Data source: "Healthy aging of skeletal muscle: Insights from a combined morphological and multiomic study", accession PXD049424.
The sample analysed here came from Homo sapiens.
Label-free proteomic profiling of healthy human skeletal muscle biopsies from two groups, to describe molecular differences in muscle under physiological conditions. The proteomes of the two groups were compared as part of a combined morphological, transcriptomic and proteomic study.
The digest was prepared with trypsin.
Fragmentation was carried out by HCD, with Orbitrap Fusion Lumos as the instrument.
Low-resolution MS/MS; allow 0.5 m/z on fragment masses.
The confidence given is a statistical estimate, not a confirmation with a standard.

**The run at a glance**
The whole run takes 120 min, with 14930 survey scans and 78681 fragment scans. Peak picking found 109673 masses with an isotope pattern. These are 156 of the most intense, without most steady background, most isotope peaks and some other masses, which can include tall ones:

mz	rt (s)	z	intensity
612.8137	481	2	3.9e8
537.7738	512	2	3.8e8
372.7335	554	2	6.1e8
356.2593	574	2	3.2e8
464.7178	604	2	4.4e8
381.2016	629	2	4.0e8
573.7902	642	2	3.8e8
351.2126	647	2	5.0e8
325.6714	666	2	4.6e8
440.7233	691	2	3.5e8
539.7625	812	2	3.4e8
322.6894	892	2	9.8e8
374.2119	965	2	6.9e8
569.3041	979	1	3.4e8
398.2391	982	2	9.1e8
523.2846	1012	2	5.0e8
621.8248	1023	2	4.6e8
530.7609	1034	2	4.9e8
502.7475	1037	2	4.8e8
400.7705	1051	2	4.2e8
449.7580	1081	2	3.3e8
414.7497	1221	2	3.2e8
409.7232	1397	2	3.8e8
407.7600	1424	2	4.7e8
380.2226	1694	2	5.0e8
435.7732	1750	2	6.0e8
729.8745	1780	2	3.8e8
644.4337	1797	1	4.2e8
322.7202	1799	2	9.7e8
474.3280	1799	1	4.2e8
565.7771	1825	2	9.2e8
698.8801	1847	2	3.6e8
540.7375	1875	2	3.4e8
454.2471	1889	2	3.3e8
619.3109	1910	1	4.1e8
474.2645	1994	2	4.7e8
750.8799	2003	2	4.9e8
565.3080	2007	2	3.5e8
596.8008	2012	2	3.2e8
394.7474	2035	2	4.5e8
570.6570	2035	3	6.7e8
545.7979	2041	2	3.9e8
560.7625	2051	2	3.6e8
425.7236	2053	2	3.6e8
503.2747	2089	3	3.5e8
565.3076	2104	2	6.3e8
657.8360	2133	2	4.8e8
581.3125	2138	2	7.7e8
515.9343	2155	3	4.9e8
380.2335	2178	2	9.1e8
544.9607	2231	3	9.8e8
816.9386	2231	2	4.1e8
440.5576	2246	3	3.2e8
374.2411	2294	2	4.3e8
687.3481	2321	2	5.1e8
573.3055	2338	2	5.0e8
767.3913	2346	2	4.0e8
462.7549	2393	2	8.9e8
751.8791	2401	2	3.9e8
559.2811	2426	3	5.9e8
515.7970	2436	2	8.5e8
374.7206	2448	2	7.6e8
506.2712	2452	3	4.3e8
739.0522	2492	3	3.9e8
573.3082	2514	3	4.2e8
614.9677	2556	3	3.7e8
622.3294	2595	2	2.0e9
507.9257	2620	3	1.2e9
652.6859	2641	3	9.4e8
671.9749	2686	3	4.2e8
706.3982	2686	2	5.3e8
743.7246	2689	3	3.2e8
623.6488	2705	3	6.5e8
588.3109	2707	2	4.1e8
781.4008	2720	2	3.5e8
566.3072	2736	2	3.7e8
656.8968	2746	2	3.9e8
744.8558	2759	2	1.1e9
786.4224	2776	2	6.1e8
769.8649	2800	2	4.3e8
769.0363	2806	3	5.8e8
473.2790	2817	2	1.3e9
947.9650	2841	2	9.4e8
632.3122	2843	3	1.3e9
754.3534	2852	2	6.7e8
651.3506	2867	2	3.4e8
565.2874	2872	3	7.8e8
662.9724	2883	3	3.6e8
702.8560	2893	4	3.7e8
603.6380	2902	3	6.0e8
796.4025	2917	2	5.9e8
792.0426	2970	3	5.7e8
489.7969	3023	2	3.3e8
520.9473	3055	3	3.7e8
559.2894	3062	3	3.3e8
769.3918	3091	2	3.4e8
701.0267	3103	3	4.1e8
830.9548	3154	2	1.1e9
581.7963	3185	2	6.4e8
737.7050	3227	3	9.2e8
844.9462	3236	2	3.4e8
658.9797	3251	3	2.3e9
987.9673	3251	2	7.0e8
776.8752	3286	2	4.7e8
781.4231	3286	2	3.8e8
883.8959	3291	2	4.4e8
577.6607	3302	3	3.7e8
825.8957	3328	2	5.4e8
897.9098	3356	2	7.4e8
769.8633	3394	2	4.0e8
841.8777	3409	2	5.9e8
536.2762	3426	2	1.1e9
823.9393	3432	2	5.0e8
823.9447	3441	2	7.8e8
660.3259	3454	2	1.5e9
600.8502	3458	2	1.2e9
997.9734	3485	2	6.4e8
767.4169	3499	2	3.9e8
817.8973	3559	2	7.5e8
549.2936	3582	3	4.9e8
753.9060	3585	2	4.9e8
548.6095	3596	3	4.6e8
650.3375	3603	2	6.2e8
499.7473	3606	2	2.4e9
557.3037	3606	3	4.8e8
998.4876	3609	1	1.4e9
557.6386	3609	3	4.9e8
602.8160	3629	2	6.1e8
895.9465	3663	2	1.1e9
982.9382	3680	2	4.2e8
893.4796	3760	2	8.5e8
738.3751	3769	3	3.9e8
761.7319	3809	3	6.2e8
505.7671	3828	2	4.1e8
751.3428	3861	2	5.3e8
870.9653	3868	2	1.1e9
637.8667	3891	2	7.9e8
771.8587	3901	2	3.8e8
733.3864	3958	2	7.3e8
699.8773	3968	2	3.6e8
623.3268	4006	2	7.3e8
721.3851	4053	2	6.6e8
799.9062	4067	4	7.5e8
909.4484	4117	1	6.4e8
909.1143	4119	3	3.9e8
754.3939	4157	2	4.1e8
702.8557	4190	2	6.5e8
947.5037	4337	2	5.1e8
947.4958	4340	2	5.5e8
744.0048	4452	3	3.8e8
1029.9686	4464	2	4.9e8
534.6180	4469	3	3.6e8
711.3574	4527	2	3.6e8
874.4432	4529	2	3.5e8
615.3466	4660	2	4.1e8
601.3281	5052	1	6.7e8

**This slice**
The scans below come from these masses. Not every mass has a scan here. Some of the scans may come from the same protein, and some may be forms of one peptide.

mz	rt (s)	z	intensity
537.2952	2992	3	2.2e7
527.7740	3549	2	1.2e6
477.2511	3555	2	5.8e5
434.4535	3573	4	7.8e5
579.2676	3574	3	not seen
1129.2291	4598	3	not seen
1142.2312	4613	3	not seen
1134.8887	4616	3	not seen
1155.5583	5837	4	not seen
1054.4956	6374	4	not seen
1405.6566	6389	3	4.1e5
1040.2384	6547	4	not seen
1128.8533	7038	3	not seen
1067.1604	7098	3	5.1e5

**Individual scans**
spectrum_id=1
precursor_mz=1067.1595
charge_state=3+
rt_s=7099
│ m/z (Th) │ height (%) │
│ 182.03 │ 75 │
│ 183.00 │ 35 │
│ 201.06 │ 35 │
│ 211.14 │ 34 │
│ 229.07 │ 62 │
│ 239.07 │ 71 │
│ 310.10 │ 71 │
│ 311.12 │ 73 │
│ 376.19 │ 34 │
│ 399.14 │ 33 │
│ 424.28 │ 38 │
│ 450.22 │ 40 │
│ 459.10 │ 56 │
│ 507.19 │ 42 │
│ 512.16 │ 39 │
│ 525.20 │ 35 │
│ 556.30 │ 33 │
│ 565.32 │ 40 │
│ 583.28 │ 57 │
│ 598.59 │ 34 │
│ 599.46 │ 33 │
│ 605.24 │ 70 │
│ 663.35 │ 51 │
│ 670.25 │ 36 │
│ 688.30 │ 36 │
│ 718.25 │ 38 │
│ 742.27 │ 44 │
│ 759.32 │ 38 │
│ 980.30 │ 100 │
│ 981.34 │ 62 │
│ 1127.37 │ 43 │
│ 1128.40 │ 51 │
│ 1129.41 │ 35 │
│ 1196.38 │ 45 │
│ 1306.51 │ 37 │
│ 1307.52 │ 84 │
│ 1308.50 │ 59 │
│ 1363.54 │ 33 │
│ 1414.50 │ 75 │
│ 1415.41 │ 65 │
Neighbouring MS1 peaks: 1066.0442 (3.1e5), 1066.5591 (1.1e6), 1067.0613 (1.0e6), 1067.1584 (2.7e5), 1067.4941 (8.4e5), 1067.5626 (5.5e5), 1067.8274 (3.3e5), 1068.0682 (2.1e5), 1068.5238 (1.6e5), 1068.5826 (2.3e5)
First choice: NPVYEDFDFSEAPMFTQPLVNTYAIAGY
ID confidence: 90%
Could also be: none
Interpreted peaks: y1 = 182.03 | y2 = 239.07 | y3 = 310.10 | b3 = 311.12 | b6 = 718.25 | b8 = 980.30 | b9 = 1127.37 | b12 = 1414.50 | b8 13C = 981.34 | b12 13C = 1415.41

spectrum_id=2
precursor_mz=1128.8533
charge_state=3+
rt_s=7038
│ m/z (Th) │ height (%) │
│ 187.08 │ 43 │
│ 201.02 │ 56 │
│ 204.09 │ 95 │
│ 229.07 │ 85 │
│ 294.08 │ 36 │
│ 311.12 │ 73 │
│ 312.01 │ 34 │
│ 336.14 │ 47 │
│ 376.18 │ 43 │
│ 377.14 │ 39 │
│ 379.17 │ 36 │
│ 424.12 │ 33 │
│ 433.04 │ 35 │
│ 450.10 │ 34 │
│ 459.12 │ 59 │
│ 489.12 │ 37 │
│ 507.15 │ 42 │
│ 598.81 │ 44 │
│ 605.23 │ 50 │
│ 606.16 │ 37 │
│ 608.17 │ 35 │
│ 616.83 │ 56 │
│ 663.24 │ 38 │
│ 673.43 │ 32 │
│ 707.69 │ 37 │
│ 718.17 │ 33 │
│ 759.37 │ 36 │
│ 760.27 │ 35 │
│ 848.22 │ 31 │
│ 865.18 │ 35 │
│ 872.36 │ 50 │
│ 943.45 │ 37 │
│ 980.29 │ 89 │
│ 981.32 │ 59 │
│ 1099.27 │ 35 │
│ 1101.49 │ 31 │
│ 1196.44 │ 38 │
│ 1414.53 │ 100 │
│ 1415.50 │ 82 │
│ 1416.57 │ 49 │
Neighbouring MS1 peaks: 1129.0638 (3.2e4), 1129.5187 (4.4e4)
Compared with scan 1, the neutral mass is about 185.08 Da heavier. The peaks in common include scan 1's b3, b6, b8 and b12. Shifted by that mass: that scan's y2 to 424.12 (y4 here).
First choice: NPVYEDFDFSEAPMFTQPLVNTYAIAGYNA
ID confidence: 90%
Could also be: none
Interpreted peaks: y2 = 204.09 | y4 = 424.12 | y6 = 608.17 | y9 = 943.45 | b3 = 311.12 | b6 = 718.17 | b8 = 980.29 | b12 = 1414.53 | b3-NH3 = 294.08 | b10-H2O = 1196.44 | b8 13C = 981.32 | b12 13C = 1415.50

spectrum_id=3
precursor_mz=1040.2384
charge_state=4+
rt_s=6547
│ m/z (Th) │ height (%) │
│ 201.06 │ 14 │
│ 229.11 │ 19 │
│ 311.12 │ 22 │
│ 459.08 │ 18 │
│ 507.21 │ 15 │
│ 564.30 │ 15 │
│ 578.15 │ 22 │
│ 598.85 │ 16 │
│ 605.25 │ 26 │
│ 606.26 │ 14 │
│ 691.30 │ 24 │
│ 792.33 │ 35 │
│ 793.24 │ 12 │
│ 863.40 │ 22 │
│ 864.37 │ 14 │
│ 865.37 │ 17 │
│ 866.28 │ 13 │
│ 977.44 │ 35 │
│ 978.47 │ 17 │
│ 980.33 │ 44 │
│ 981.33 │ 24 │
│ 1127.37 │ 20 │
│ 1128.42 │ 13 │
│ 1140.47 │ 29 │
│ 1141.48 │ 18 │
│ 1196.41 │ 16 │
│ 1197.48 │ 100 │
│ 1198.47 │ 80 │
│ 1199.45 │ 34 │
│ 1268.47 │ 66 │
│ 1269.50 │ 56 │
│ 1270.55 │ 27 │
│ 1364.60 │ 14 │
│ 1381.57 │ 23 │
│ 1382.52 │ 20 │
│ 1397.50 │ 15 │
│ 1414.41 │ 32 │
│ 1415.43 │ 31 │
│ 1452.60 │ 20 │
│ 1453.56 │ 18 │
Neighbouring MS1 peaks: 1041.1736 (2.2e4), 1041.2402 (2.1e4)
Compared with scan 2, this peptide measures about 773.39 Da heavier. Shared peaks include that scan's b3, b8 and b12. Moved by the same mass: scan 2's y2 to 977.44 (y9 here), y4 to 1197.48 (y11 here), y6 to 1381.57 (y13 here).
First choice: NPVYEDFDFSEAPMFTQPLVNTYAIAGYNATLNCSVR
ID confidence: 90%
Could also be: none
Interpreted peaks: y5 = 578.15 | y6 = 691.30 | y7 = 792.33 | y8 = 863.40 | y9 = 977.44 | y10 = 1140.47 | y11 = 1197.48 | y12 = 1268.47 | y13 = 1381.57 | y14 = 1452.60 | b3 = 311.12 | b7 = 865.37 | b8 = 980.33 | b9 = 1127.37 | b9 2+ = 564.30 | b12 = 1414.41 | y13-NH3 = 1364.60 | b10-H2O = 1196.41 | b12-NH3 = 1397.50 | y7 13C = 793.24 | y8 13C = 864.37 | y9 13C = 978.47 | b8 13C = 981.33 | b9 13C = 1128.42 | y10 13C = 1141.48 | y11 13C = 1198.47 | y12 13C = 1269.50 | y13 13C = 1382.52 | b12 13C = 1415.43 | y14 13C = 1453.56

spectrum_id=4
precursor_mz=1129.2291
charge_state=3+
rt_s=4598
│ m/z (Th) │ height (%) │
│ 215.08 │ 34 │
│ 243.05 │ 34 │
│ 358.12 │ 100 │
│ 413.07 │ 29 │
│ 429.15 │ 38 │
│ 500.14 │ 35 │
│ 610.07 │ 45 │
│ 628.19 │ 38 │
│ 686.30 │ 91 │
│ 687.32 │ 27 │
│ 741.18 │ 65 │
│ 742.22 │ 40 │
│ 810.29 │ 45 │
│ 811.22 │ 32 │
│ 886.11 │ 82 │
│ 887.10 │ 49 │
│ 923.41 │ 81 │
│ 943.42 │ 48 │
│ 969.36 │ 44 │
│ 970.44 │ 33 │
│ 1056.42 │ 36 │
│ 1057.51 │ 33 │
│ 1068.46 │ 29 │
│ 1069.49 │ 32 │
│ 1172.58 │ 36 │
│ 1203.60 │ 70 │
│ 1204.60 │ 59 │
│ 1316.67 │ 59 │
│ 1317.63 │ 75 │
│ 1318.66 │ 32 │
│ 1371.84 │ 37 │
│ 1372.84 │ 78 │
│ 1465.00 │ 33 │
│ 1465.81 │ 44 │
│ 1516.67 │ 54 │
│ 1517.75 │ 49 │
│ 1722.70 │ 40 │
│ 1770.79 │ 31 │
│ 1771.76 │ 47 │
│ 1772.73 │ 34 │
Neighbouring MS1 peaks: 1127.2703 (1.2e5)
First choice: IEDVWGENVALTWTPPKDDGN[Ammonia-loss]AAITGYTIQK
ID confidence: 35%
Could also be: none
Interpreted peaks: y7 = 810.29 | y8 = 923.41 | y17 = 1771.76 | y17 2+ = 886.11 | y22 2+ = 1172.58 | y26 2+ = 1371.84 | y27 2+ = 1465.00 | b2 = 243.05 | b3 = 358.12 | b8 = 943.42 | b17 2+ = 969.36 | a2 = 215.08 | y17 13C = 1772.73

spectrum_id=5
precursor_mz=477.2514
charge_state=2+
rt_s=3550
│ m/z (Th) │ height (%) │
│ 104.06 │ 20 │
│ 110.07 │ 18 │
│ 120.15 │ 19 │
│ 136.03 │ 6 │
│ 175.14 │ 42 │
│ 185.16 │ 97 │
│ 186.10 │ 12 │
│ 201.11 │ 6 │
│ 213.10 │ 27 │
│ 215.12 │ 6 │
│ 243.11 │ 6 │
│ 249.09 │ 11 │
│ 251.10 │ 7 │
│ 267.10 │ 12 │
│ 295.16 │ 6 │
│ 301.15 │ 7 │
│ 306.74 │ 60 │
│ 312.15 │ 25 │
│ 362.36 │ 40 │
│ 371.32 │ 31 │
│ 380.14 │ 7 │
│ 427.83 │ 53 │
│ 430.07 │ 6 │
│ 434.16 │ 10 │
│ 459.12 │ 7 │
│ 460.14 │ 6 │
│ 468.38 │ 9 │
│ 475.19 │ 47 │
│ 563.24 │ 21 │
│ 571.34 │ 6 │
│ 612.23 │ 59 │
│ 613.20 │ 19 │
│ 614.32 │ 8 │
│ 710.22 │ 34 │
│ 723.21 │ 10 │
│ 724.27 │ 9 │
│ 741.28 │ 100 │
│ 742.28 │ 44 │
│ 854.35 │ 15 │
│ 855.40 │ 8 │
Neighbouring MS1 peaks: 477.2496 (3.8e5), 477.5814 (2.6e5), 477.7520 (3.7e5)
First choice: VIEHYHR
ID confidence: 85%
Could also be: VLEHYHR (confidence 10%)
Interpreted peaks, assuming the first: y1 = 175.14 | y2 = 312.15 | y3 = 475.19 | y4 = 612.23 | y4 2+ = 306.74 | y5 = 741.28 | y5 2+ = 371.32 | y6 = 854.35 | y6 2+ = 427.83 | b2 = 213.10 | y2-NH3 = 295.16 | y5-H2O = 723.21 | a2 = 185.16 | precursor-H2O 2+ = 468.38 | Imm-H = 110.07 | Imm-Y = 136.03 | y4 13C = 613.20 | y5 13C = 742.28 | y6 13C = 855.40

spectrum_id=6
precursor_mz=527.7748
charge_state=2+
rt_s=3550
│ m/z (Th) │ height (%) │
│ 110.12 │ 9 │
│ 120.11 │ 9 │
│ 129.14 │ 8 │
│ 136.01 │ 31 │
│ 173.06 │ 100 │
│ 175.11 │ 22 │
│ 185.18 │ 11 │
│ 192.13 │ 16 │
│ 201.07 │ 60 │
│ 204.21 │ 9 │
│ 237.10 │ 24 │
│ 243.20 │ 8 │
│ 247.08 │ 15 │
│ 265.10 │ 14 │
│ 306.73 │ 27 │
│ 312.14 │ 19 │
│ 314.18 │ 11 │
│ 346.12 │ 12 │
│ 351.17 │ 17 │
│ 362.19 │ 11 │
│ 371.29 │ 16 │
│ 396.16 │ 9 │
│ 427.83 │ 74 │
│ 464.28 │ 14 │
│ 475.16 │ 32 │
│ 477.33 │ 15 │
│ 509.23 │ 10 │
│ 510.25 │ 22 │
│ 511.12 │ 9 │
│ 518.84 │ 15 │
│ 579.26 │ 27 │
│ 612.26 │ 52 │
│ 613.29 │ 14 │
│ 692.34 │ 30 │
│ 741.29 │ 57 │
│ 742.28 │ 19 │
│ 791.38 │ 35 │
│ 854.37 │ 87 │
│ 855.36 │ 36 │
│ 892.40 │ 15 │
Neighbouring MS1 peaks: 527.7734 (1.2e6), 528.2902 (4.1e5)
Relative to scan 5, this peptide measures about 101.05 Da heavier. Recurring here: that scan's y2, y3, y4, y4 2+, y5, y5 2+, y6 and y6 2+. Shifted by that mass: that scan's b2 to 314.18 (b3 here).
First choice: TVIEHYHR
ID confidence: 85%
Could also be: TVLEHYHR (confidence 10%)
Interpreted peaks, assuming the first: y1 = 175.11 | y2 = 312.14 | y3 = 475.16 | y4 = 612.26 | y4 2+ = 306.73 | y5 = 741.29 | y5 2+ = 371.29 | y6 = 854.37 | y6 2+ = 427.83 | y7 2+ = 477.33 | b2 = 201.07 | b3 = 314.18 | a2 = 173.06 | precursor-H2O 2+ = 518.84 | Imm-H = 110.12 | Imm-Y = 136.01 | y4 13C = 613.29 | y5 13C = 742.28 | y6 13C = 855.36

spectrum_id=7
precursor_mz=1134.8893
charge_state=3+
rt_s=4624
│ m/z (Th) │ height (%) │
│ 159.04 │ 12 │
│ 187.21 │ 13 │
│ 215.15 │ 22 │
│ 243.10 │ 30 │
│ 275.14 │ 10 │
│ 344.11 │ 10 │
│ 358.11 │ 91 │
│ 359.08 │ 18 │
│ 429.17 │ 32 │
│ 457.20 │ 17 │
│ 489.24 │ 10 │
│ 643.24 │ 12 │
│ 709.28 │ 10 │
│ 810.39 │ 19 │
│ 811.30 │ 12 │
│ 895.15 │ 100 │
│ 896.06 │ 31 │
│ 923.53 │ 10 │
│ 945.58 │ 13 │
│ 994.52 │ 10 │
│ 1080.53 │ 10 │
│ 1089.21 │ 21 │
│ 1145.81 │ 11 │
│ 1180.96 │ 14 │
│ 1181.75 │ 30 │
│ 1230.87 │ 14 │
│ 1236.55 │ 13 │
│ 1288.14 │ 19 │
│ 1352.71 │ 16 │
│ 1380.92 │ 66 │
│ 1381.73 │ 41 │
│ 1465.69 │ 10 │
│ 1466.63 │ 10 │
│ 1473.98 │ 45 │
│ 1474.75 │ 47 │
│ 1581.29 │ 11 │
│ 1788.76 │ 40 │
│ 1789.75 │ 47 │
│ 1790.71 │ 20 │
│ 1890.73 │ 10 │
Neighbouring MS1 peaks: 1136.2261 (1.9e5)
First choice: IEDVWGENVALTWTPPKDDGNAAITGYTIQK
ID confidence: 90%
Could also be: none
Interpreted peaks: y2 = 275.14 | y4 = 489.24 | y6 = 709.28 | y7 = 810.39 | y8 = 923.53 | y9 = 994.52 | y12 = 1236.55 | y14 = 1466.63 | y17 = 1788.76 | y17 2+ = 895.15 | y18 2+ = 945.58 | y20 2+ = 1089.21 | y21 2+ = 1145.81 | y22 2+ = 1180.96 | y23 2+ = 1230.87 | y26 2+ = 1380.92 | y27 2+ = 1473.98 | b2 = 243.10 | b3 = 358.11 | b4 = 457.20 | b5 = 643.24 | a2 = 215.15 | a4 = 429.17 | y20-NH3 2+ or y20-H2O 2+ = 1080.53 | y24 2+ or b24-H2O 2+ = 1288.14 | Imm-W = 159.04 | b3 13C = 359.08 | y17 13C = 1789.75

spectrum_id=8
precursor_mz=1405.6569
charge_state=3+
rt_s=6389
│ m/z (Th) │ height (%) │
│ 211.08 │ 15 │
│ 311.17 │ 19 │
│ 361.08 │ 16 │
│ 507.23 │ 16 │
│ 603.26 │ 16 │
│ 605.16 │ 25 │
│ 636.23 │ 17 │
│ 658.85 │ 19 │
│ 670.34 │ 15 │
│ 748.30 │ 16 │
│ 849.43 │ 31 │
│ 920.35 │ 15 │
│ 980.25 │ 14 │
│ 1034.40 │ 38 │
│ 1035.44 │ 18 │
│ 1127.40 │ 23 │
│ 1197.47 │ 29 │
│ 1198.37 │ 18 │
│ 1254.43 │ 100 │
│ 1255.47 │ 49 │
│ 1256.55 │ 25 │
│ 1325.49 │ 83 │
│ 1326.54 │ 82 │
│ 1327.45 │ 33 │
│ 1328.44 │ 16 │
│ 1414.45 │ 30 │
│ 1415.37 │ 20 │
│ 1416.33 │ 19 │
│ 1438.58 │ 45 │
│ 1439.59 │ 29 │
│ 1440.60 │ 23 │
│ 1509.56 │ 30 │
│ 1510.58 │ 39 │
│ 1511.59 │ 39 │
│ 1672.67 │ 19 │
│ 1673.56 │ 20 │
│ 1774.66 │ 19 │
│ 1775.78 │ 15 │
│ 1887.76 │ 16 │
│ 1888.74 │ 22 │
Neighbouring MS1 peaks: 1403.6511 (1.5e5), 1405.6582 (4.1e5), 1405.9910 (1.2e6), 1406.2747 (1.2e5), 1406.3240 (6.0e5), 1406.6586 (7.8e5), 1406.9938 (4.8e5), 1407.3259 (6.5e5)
Against scan 3, this peptide measures about 57.02 Da heavier. The peaks in common include that scan's b3, b8, b9 and b12. Shifted by that mass: scan 3's y6 to 748.30, y7 to 849.43, y8 to 920.35, y9 to 1034.40, y10 to 1197.47.
First choice: NPVYEDFDFSEAPMFTQPLVNTYAIAGYNATLNC[Carbamidomethyl]SVR
ID confidence: 99%
Could also be: none
Interpreted peaks: y3 = 361.08 | y6 = 748.30 | y7 = 849.43 | y8 = 920.35 | y9 = 1034.40 | y10 = 1197.47 | y11 = 1254.43 | y12 = 1325.49 | y13 = 1438.58 | y15 = 1672.67 | y17 = 1887.76 | b3 = 311.17 | b5 = 603.26 | b8 = 980.25 | b9 = 1127.40 | b12 = 1414.45 | b13 = 1511.59 | y14 or b27 2+ = 1509.56 | y9 13C = 1035.44 | y10 13C = 1198.37 | y11 13C = 1255.47 | y12 13C = 1326.54 | b12 13C = 1415.37 | y13 13C = 1439.59 | y15 13C = 1673.56 | y17 13C = 1888.74

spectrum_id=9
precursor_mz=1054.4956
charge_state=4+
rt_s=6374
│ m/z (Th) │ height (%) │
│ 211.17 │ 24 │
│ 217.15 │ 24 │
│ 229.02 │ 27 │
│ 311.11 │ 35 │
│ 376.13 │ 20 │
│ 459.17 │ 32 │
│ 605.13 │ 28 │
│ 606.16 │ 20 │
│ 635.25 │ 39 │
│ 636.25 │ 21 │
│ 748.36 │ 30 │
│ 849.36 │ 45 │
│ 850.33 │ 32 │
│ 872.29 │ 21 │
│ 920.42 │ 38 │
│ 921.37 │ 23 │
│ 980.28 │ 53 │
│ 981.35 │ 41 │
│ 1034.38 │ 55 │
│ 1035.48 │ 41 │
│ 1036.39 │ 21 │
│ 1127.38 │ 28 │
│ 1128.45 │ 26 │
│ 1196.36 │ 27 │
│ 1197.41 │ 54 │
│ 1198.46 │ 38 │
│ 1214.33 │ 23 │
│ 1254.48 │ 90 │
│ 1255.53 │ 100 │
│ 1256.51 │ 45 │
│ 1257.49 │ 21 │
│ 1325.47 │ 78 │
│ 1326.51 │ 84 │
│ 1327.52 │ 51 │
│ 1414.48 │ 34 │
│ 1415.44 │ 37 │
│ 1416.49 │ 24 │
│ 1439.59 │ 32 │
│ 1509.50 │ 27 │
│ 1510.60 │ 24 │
Same neutral mass as scan 8, in a different charge state and at about the same time. Recurring here: scan 8's b12, y6, y7, y8, y9, y10, y11 and y12.
First choice: NPVYEDFDFSEAPMFTQPLVNTYAIAGYNATLNC[Carbamidomethyl]SVR
ID confidence: 90%
Could also be: none
Interpreted peaks: y5 = 635.25 | y6 = 748.36 | y7 = 849.36 | y8 = 920.42 | y9 = 1034.38 | y10 = 1197.41 | y11 = 1254.48 | y12 = 1325.47 | b3 = 311.11 | b8 = 980.28 | b9 = 1127.38 | b10 = 1214.33 | b12 = 1414.48 | b10-H2O = 1196.36 | b27 2+ or y14 = 1509.50 | y5 13C = 636.25 | y8 13C = 921.37 | b8 13C = 981.35 | y9 13C = 1035.48 | y10 13C = 1198.46 | b12 13C = 1415.44

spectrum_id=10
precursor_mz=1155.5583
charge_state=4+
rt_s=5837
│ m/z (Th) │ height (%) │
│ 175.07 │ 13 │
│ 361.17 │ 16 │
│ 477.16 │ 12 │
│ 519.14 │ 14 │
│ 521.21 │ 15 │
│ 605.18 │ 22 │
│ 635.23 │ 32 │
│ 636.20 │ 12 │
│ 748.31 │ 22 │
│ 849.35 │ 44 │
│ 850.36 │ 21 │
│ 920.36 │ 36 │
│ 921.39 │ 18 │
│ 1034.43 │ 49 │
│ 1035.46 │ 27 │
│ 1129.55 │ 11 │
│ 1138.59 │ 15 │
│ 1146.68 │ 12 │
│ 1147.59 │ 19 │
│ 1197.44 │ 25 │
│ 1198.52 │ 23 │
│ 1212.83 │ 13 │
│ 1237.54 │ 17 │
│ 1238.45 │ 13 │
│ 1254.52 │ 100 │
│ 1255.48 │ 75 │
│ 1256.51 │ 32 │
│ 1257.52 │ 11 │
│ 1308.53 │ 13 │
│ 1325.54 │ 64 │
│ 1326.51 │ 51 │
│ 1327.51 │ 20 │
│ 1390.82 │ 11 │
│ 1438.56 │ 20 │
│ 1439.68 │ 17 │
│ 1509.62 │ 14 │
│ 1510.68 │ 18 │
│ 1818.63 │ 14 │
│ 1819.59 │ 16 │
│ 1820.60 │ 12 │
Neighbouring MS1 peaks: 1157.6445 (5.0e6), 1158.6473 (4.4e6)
Relative to scan 9, the neutral mass is about 404.25 Da heavier. Shared peaks include that scan's y5, y6, y7, y8, y9, y10, y11 and y12. Moved by the same mass: that scan's b12 to 1818.63 (b15 here).
First choice: IYKNPVYEDFDFSEAPMFTQPLVNTYAIAGYNATLNC[Carbamidomethyl]SVR
ID confidence: 90%
Could also be: none
Interpreted peaks: y1 = 175.07 | y3 = 361.17 | y4 = 521.21 | y5 = 635.23 | y6 = 748.31 | y7 = 849.35 | y8 = 920.36 | y9 = 1034.43 | y10 = 1197.44 | y11 = 1254.52 | y12 = 1325.54 | y13 = 1438.56 | y14 = 1509.62 | b4 = 519.14 | b15 = 1818.63 | y11-NH3 = 1237.54 | y5 13C = 636.20 | y7 13C = 850.36 | y8 13C = 921.39 | y9 13C = 1035.46 | y10 13C = 1198.52 | y11-NH3 13C = 1238.45 | y11 13C = 1255.48 | y12 13C = 1326.51 | y13 13C = 1439.68 | b15 13C = 1819.59

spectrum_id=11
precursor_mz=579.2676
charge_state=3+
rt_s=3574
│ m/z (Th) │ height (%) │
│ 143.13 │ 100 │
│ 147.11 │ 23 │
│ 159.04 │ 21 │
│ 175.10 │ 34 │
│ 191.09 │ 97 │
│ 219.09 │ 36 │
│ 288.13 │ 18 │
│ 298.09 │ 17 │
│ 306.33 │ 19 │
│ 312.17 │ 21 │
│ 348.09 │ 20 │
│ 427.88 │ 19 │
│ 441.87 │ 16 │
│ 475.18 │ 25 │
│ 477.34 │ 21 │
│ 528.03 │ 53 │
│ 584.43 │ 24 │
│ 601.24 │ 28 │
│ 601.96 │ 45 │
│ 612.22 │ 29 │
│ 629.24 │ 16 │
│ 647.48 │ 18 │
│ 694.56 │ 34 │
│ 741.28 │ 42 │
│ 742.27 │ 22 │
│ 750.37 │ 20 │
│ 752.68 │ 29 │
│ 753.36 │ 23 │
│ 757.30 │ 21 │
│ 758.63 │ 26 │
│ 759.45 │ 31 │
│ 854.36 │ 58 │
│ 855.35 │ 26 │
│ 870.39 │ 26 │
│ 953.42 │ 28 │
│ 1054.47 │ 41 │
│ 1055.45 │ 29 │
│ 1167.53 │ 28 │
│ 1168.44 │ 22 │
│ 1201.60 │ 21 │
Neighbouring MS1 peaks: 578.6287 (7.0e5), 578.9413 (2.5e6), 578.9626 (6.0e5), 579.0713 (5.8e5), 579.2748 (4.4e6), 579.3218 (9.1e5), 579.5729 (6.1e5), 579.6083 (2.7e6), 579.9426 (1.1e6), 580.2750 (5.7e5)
First choice: SMEWFTVIEHYHR picked at isotope +1
ID confidence: 50%
Could also be: none
Interpreted peaks: y1 = 175.10 | y2 = 312.17 | y3 = 475.18 | y4 = 612.22 | y5 = 741.28 | y6 = 854.36 | y6 2+ = 427.88 | y7 = 953.42 | y7 2+ = 477.34 | y8 = 1054.47 | y8 2+ = 528.03 | y9 = 1201.60 | y9 2+ = 601.24 | y10 2+ = 694.56 | y11 2+ = 758.63 | b2 = 219.09 | b3 = 348.09 | a2 = 191.09 | Imm-W = 159.04 | y5 13C = 742.27 | y6 13C = 855.35 | y8 13C = 1055.45

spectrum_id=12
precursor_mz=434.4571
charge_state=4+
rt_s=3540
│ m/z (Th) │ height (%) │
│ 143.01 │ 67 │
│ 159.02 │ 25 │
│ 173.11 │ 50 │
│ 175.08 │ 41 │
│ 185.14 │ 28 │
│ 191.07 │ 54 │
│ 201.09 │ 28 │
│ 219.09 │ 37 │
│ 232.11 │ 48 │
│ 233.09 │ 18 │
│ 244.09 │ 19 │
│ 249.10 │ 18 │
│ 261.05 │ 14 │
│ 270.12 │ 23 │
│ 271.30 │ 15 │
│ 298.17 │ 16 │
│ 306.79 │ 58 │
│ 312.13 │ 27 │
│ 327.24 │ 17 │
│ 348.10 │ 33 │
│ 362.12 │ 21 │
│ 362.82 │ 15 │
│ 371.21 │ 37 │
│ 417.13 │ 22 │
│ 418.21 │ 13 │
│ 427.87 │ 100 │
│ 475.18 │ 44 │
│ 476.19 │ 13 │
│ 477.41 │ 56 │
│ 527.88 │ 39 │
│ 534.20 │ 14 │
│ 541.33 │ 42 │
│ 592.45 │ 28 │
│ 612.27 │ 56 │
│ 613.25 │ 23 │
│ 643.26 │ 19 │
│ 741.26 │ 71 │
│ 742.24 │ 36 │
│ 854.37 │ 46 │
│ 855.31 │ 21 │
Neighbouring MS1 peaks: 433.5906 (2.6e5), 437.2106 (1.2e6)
Against scan 6, this peptide measures about 680.26 Da heavier. Shared peaks include scan 6's y3, y4, y4 2+, y5, y5 2+, y6, y6 2+ and y7 2+.
First choice: SMEWFTVIEHYHR
ID confidence: 99%
Could also be: none
Interpreted peaks: y1 = 175.08 | y2 = 312.13 | y3 = 475.18 | y4 = 612.27 | y4 2+ = 306.79 | y5 = 741.26 | y5 2+ = 371.21 | y6 = 854.37 | y6 2+ = 427.87 | y7 2+ = 477.41 | y8 2+ = 527.88 | b2 = 219.09 | b3 = 348.10 | b4 = 534.20 | y9-H2O 2+ = 592.45 | b2-H2O = 201.09 | a2 = 191.07 | Imm-W = 159.02 | y3 13C = 476.19 | y4 13C = 613.25 | y5 13C = 742.24 | y6 13C = 855.31

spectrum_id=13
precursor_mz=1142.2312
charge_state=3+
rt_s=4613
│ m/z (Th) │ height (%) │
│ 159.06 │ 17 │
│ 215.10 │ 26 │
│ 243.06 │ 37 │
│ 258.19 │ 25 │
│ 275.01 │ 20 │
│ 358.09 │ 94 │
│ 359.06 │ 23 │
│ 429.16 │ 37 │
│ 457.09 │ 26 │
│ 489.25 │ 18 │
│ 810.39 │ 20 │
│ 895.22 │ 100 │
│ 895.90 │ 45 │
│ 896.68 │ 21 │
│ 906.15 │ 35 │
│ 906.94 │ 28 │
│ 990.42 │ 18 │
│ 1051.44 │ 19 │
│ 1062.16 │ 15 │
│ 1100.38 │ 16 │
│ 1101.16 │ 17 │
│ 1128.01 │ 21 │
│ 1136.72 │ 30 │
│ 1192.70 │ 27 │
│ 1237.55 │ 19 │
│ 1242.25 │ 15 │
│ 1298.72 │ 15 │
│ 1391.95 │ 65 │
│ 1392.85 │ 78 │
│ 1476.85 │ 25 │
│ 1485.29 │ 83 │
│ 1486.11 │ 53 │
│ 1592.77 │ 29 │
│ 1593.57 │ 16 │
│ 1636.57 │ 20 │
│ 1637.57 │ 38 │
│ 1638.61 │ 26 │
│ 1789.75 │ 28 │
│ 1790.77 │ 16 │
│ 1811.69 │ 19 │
First choice: IEDVWGENVALTWTPPKDDGNAAITGYTIQK with a sodium ion in place of a proton (+21.982 Da) (unlocalised)
ID confidence: 40%
Could also be: none
Interpreted peaks: y2 = 275.01 | y4 = 489.25 | y7 = 810.39 | y17 2+ = 895.22 | y26 2+ = 1391.95 | y27 3+ = 990.42 | b2 = 243.06 | b3 = 358.09 | b4 = 457.09 | b14 = 1636.57 | y2-NH3 = 258.19 | a2 = 215.10 | a4 = 429.16 | Imm-W = 159.06 | b3 13C = 359.06

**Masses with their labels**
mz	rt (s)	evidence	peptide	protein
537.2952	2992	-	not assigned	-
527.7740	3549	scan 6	TVIEHYHR	MYBPC1 (or a close relative)
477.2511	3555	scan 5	VIEHYHR	MYBPC1 (or a close relative)
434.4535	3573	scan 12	SMEWFTVIEHYHR	MYBPC1
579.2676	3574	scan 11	SMEWFTVIEHYHR picked at isotope +1 (uncertain)	MYBPC1, if the peptide is right
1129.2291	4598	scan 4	IEDVWGENVALTWTPPKDDGN[Ammonia-loss]AAITGYTIQK (only a guess)	MYBPC1, if the peptide is right
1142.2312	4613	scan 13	IEDVWGENVALTWTPPKDDGNAAITGYTIQK with a sodium ion in place of a proton (+21.982 Da); the site is not settled (only a guess)	MYBPC1, if the peptide is right
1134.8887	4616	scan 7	IEDVWGENVALTWTPPKDDGNAAITGYTIQK	MYBPC1
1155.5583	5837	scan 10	IYKNPVYEDFDFSEAPMFTQPLVNTYAIAGYNATLNC[Carbamidomethyl]SVR	MYBPC1
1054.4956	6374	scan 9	NPVYEDFDFSEAPMFTQPLVNTYAIAGYNATLNC[Carbamidomethyl]SVR	MYBPC1
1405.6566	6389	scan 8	NPVYEDFDFSEAPMFTQPLVNTYAIAGYNATLNC[Carbamidomethyl]SVR	MYBPC1
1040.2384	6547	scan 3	NPVYEDFDFSEAPMFTQPLVNTYAIAGYNATLNCSVR	MYBPC1
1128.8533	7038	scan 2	NPVYEDFDFSEAPMFTQPLVNTYAIAGYNA	MYBPC1
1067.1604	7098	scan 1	NPVYEDFDFSEAPMFTQPLVNTYAIAGY	MYBPC1

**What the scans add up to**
- Scans 1, 2, 3, 5, 6, 7, 8, 9, 10 and 12: 8 peptides of Myosin-binding protein C, slow-type (MYBPC1, Q00872). These scans cover residues 940-970, 975-987 and 1032-1071 of its 1141 residues. 2 of the peptides could also come from a close relative. Scans 4, 11 and 13 may belong here too.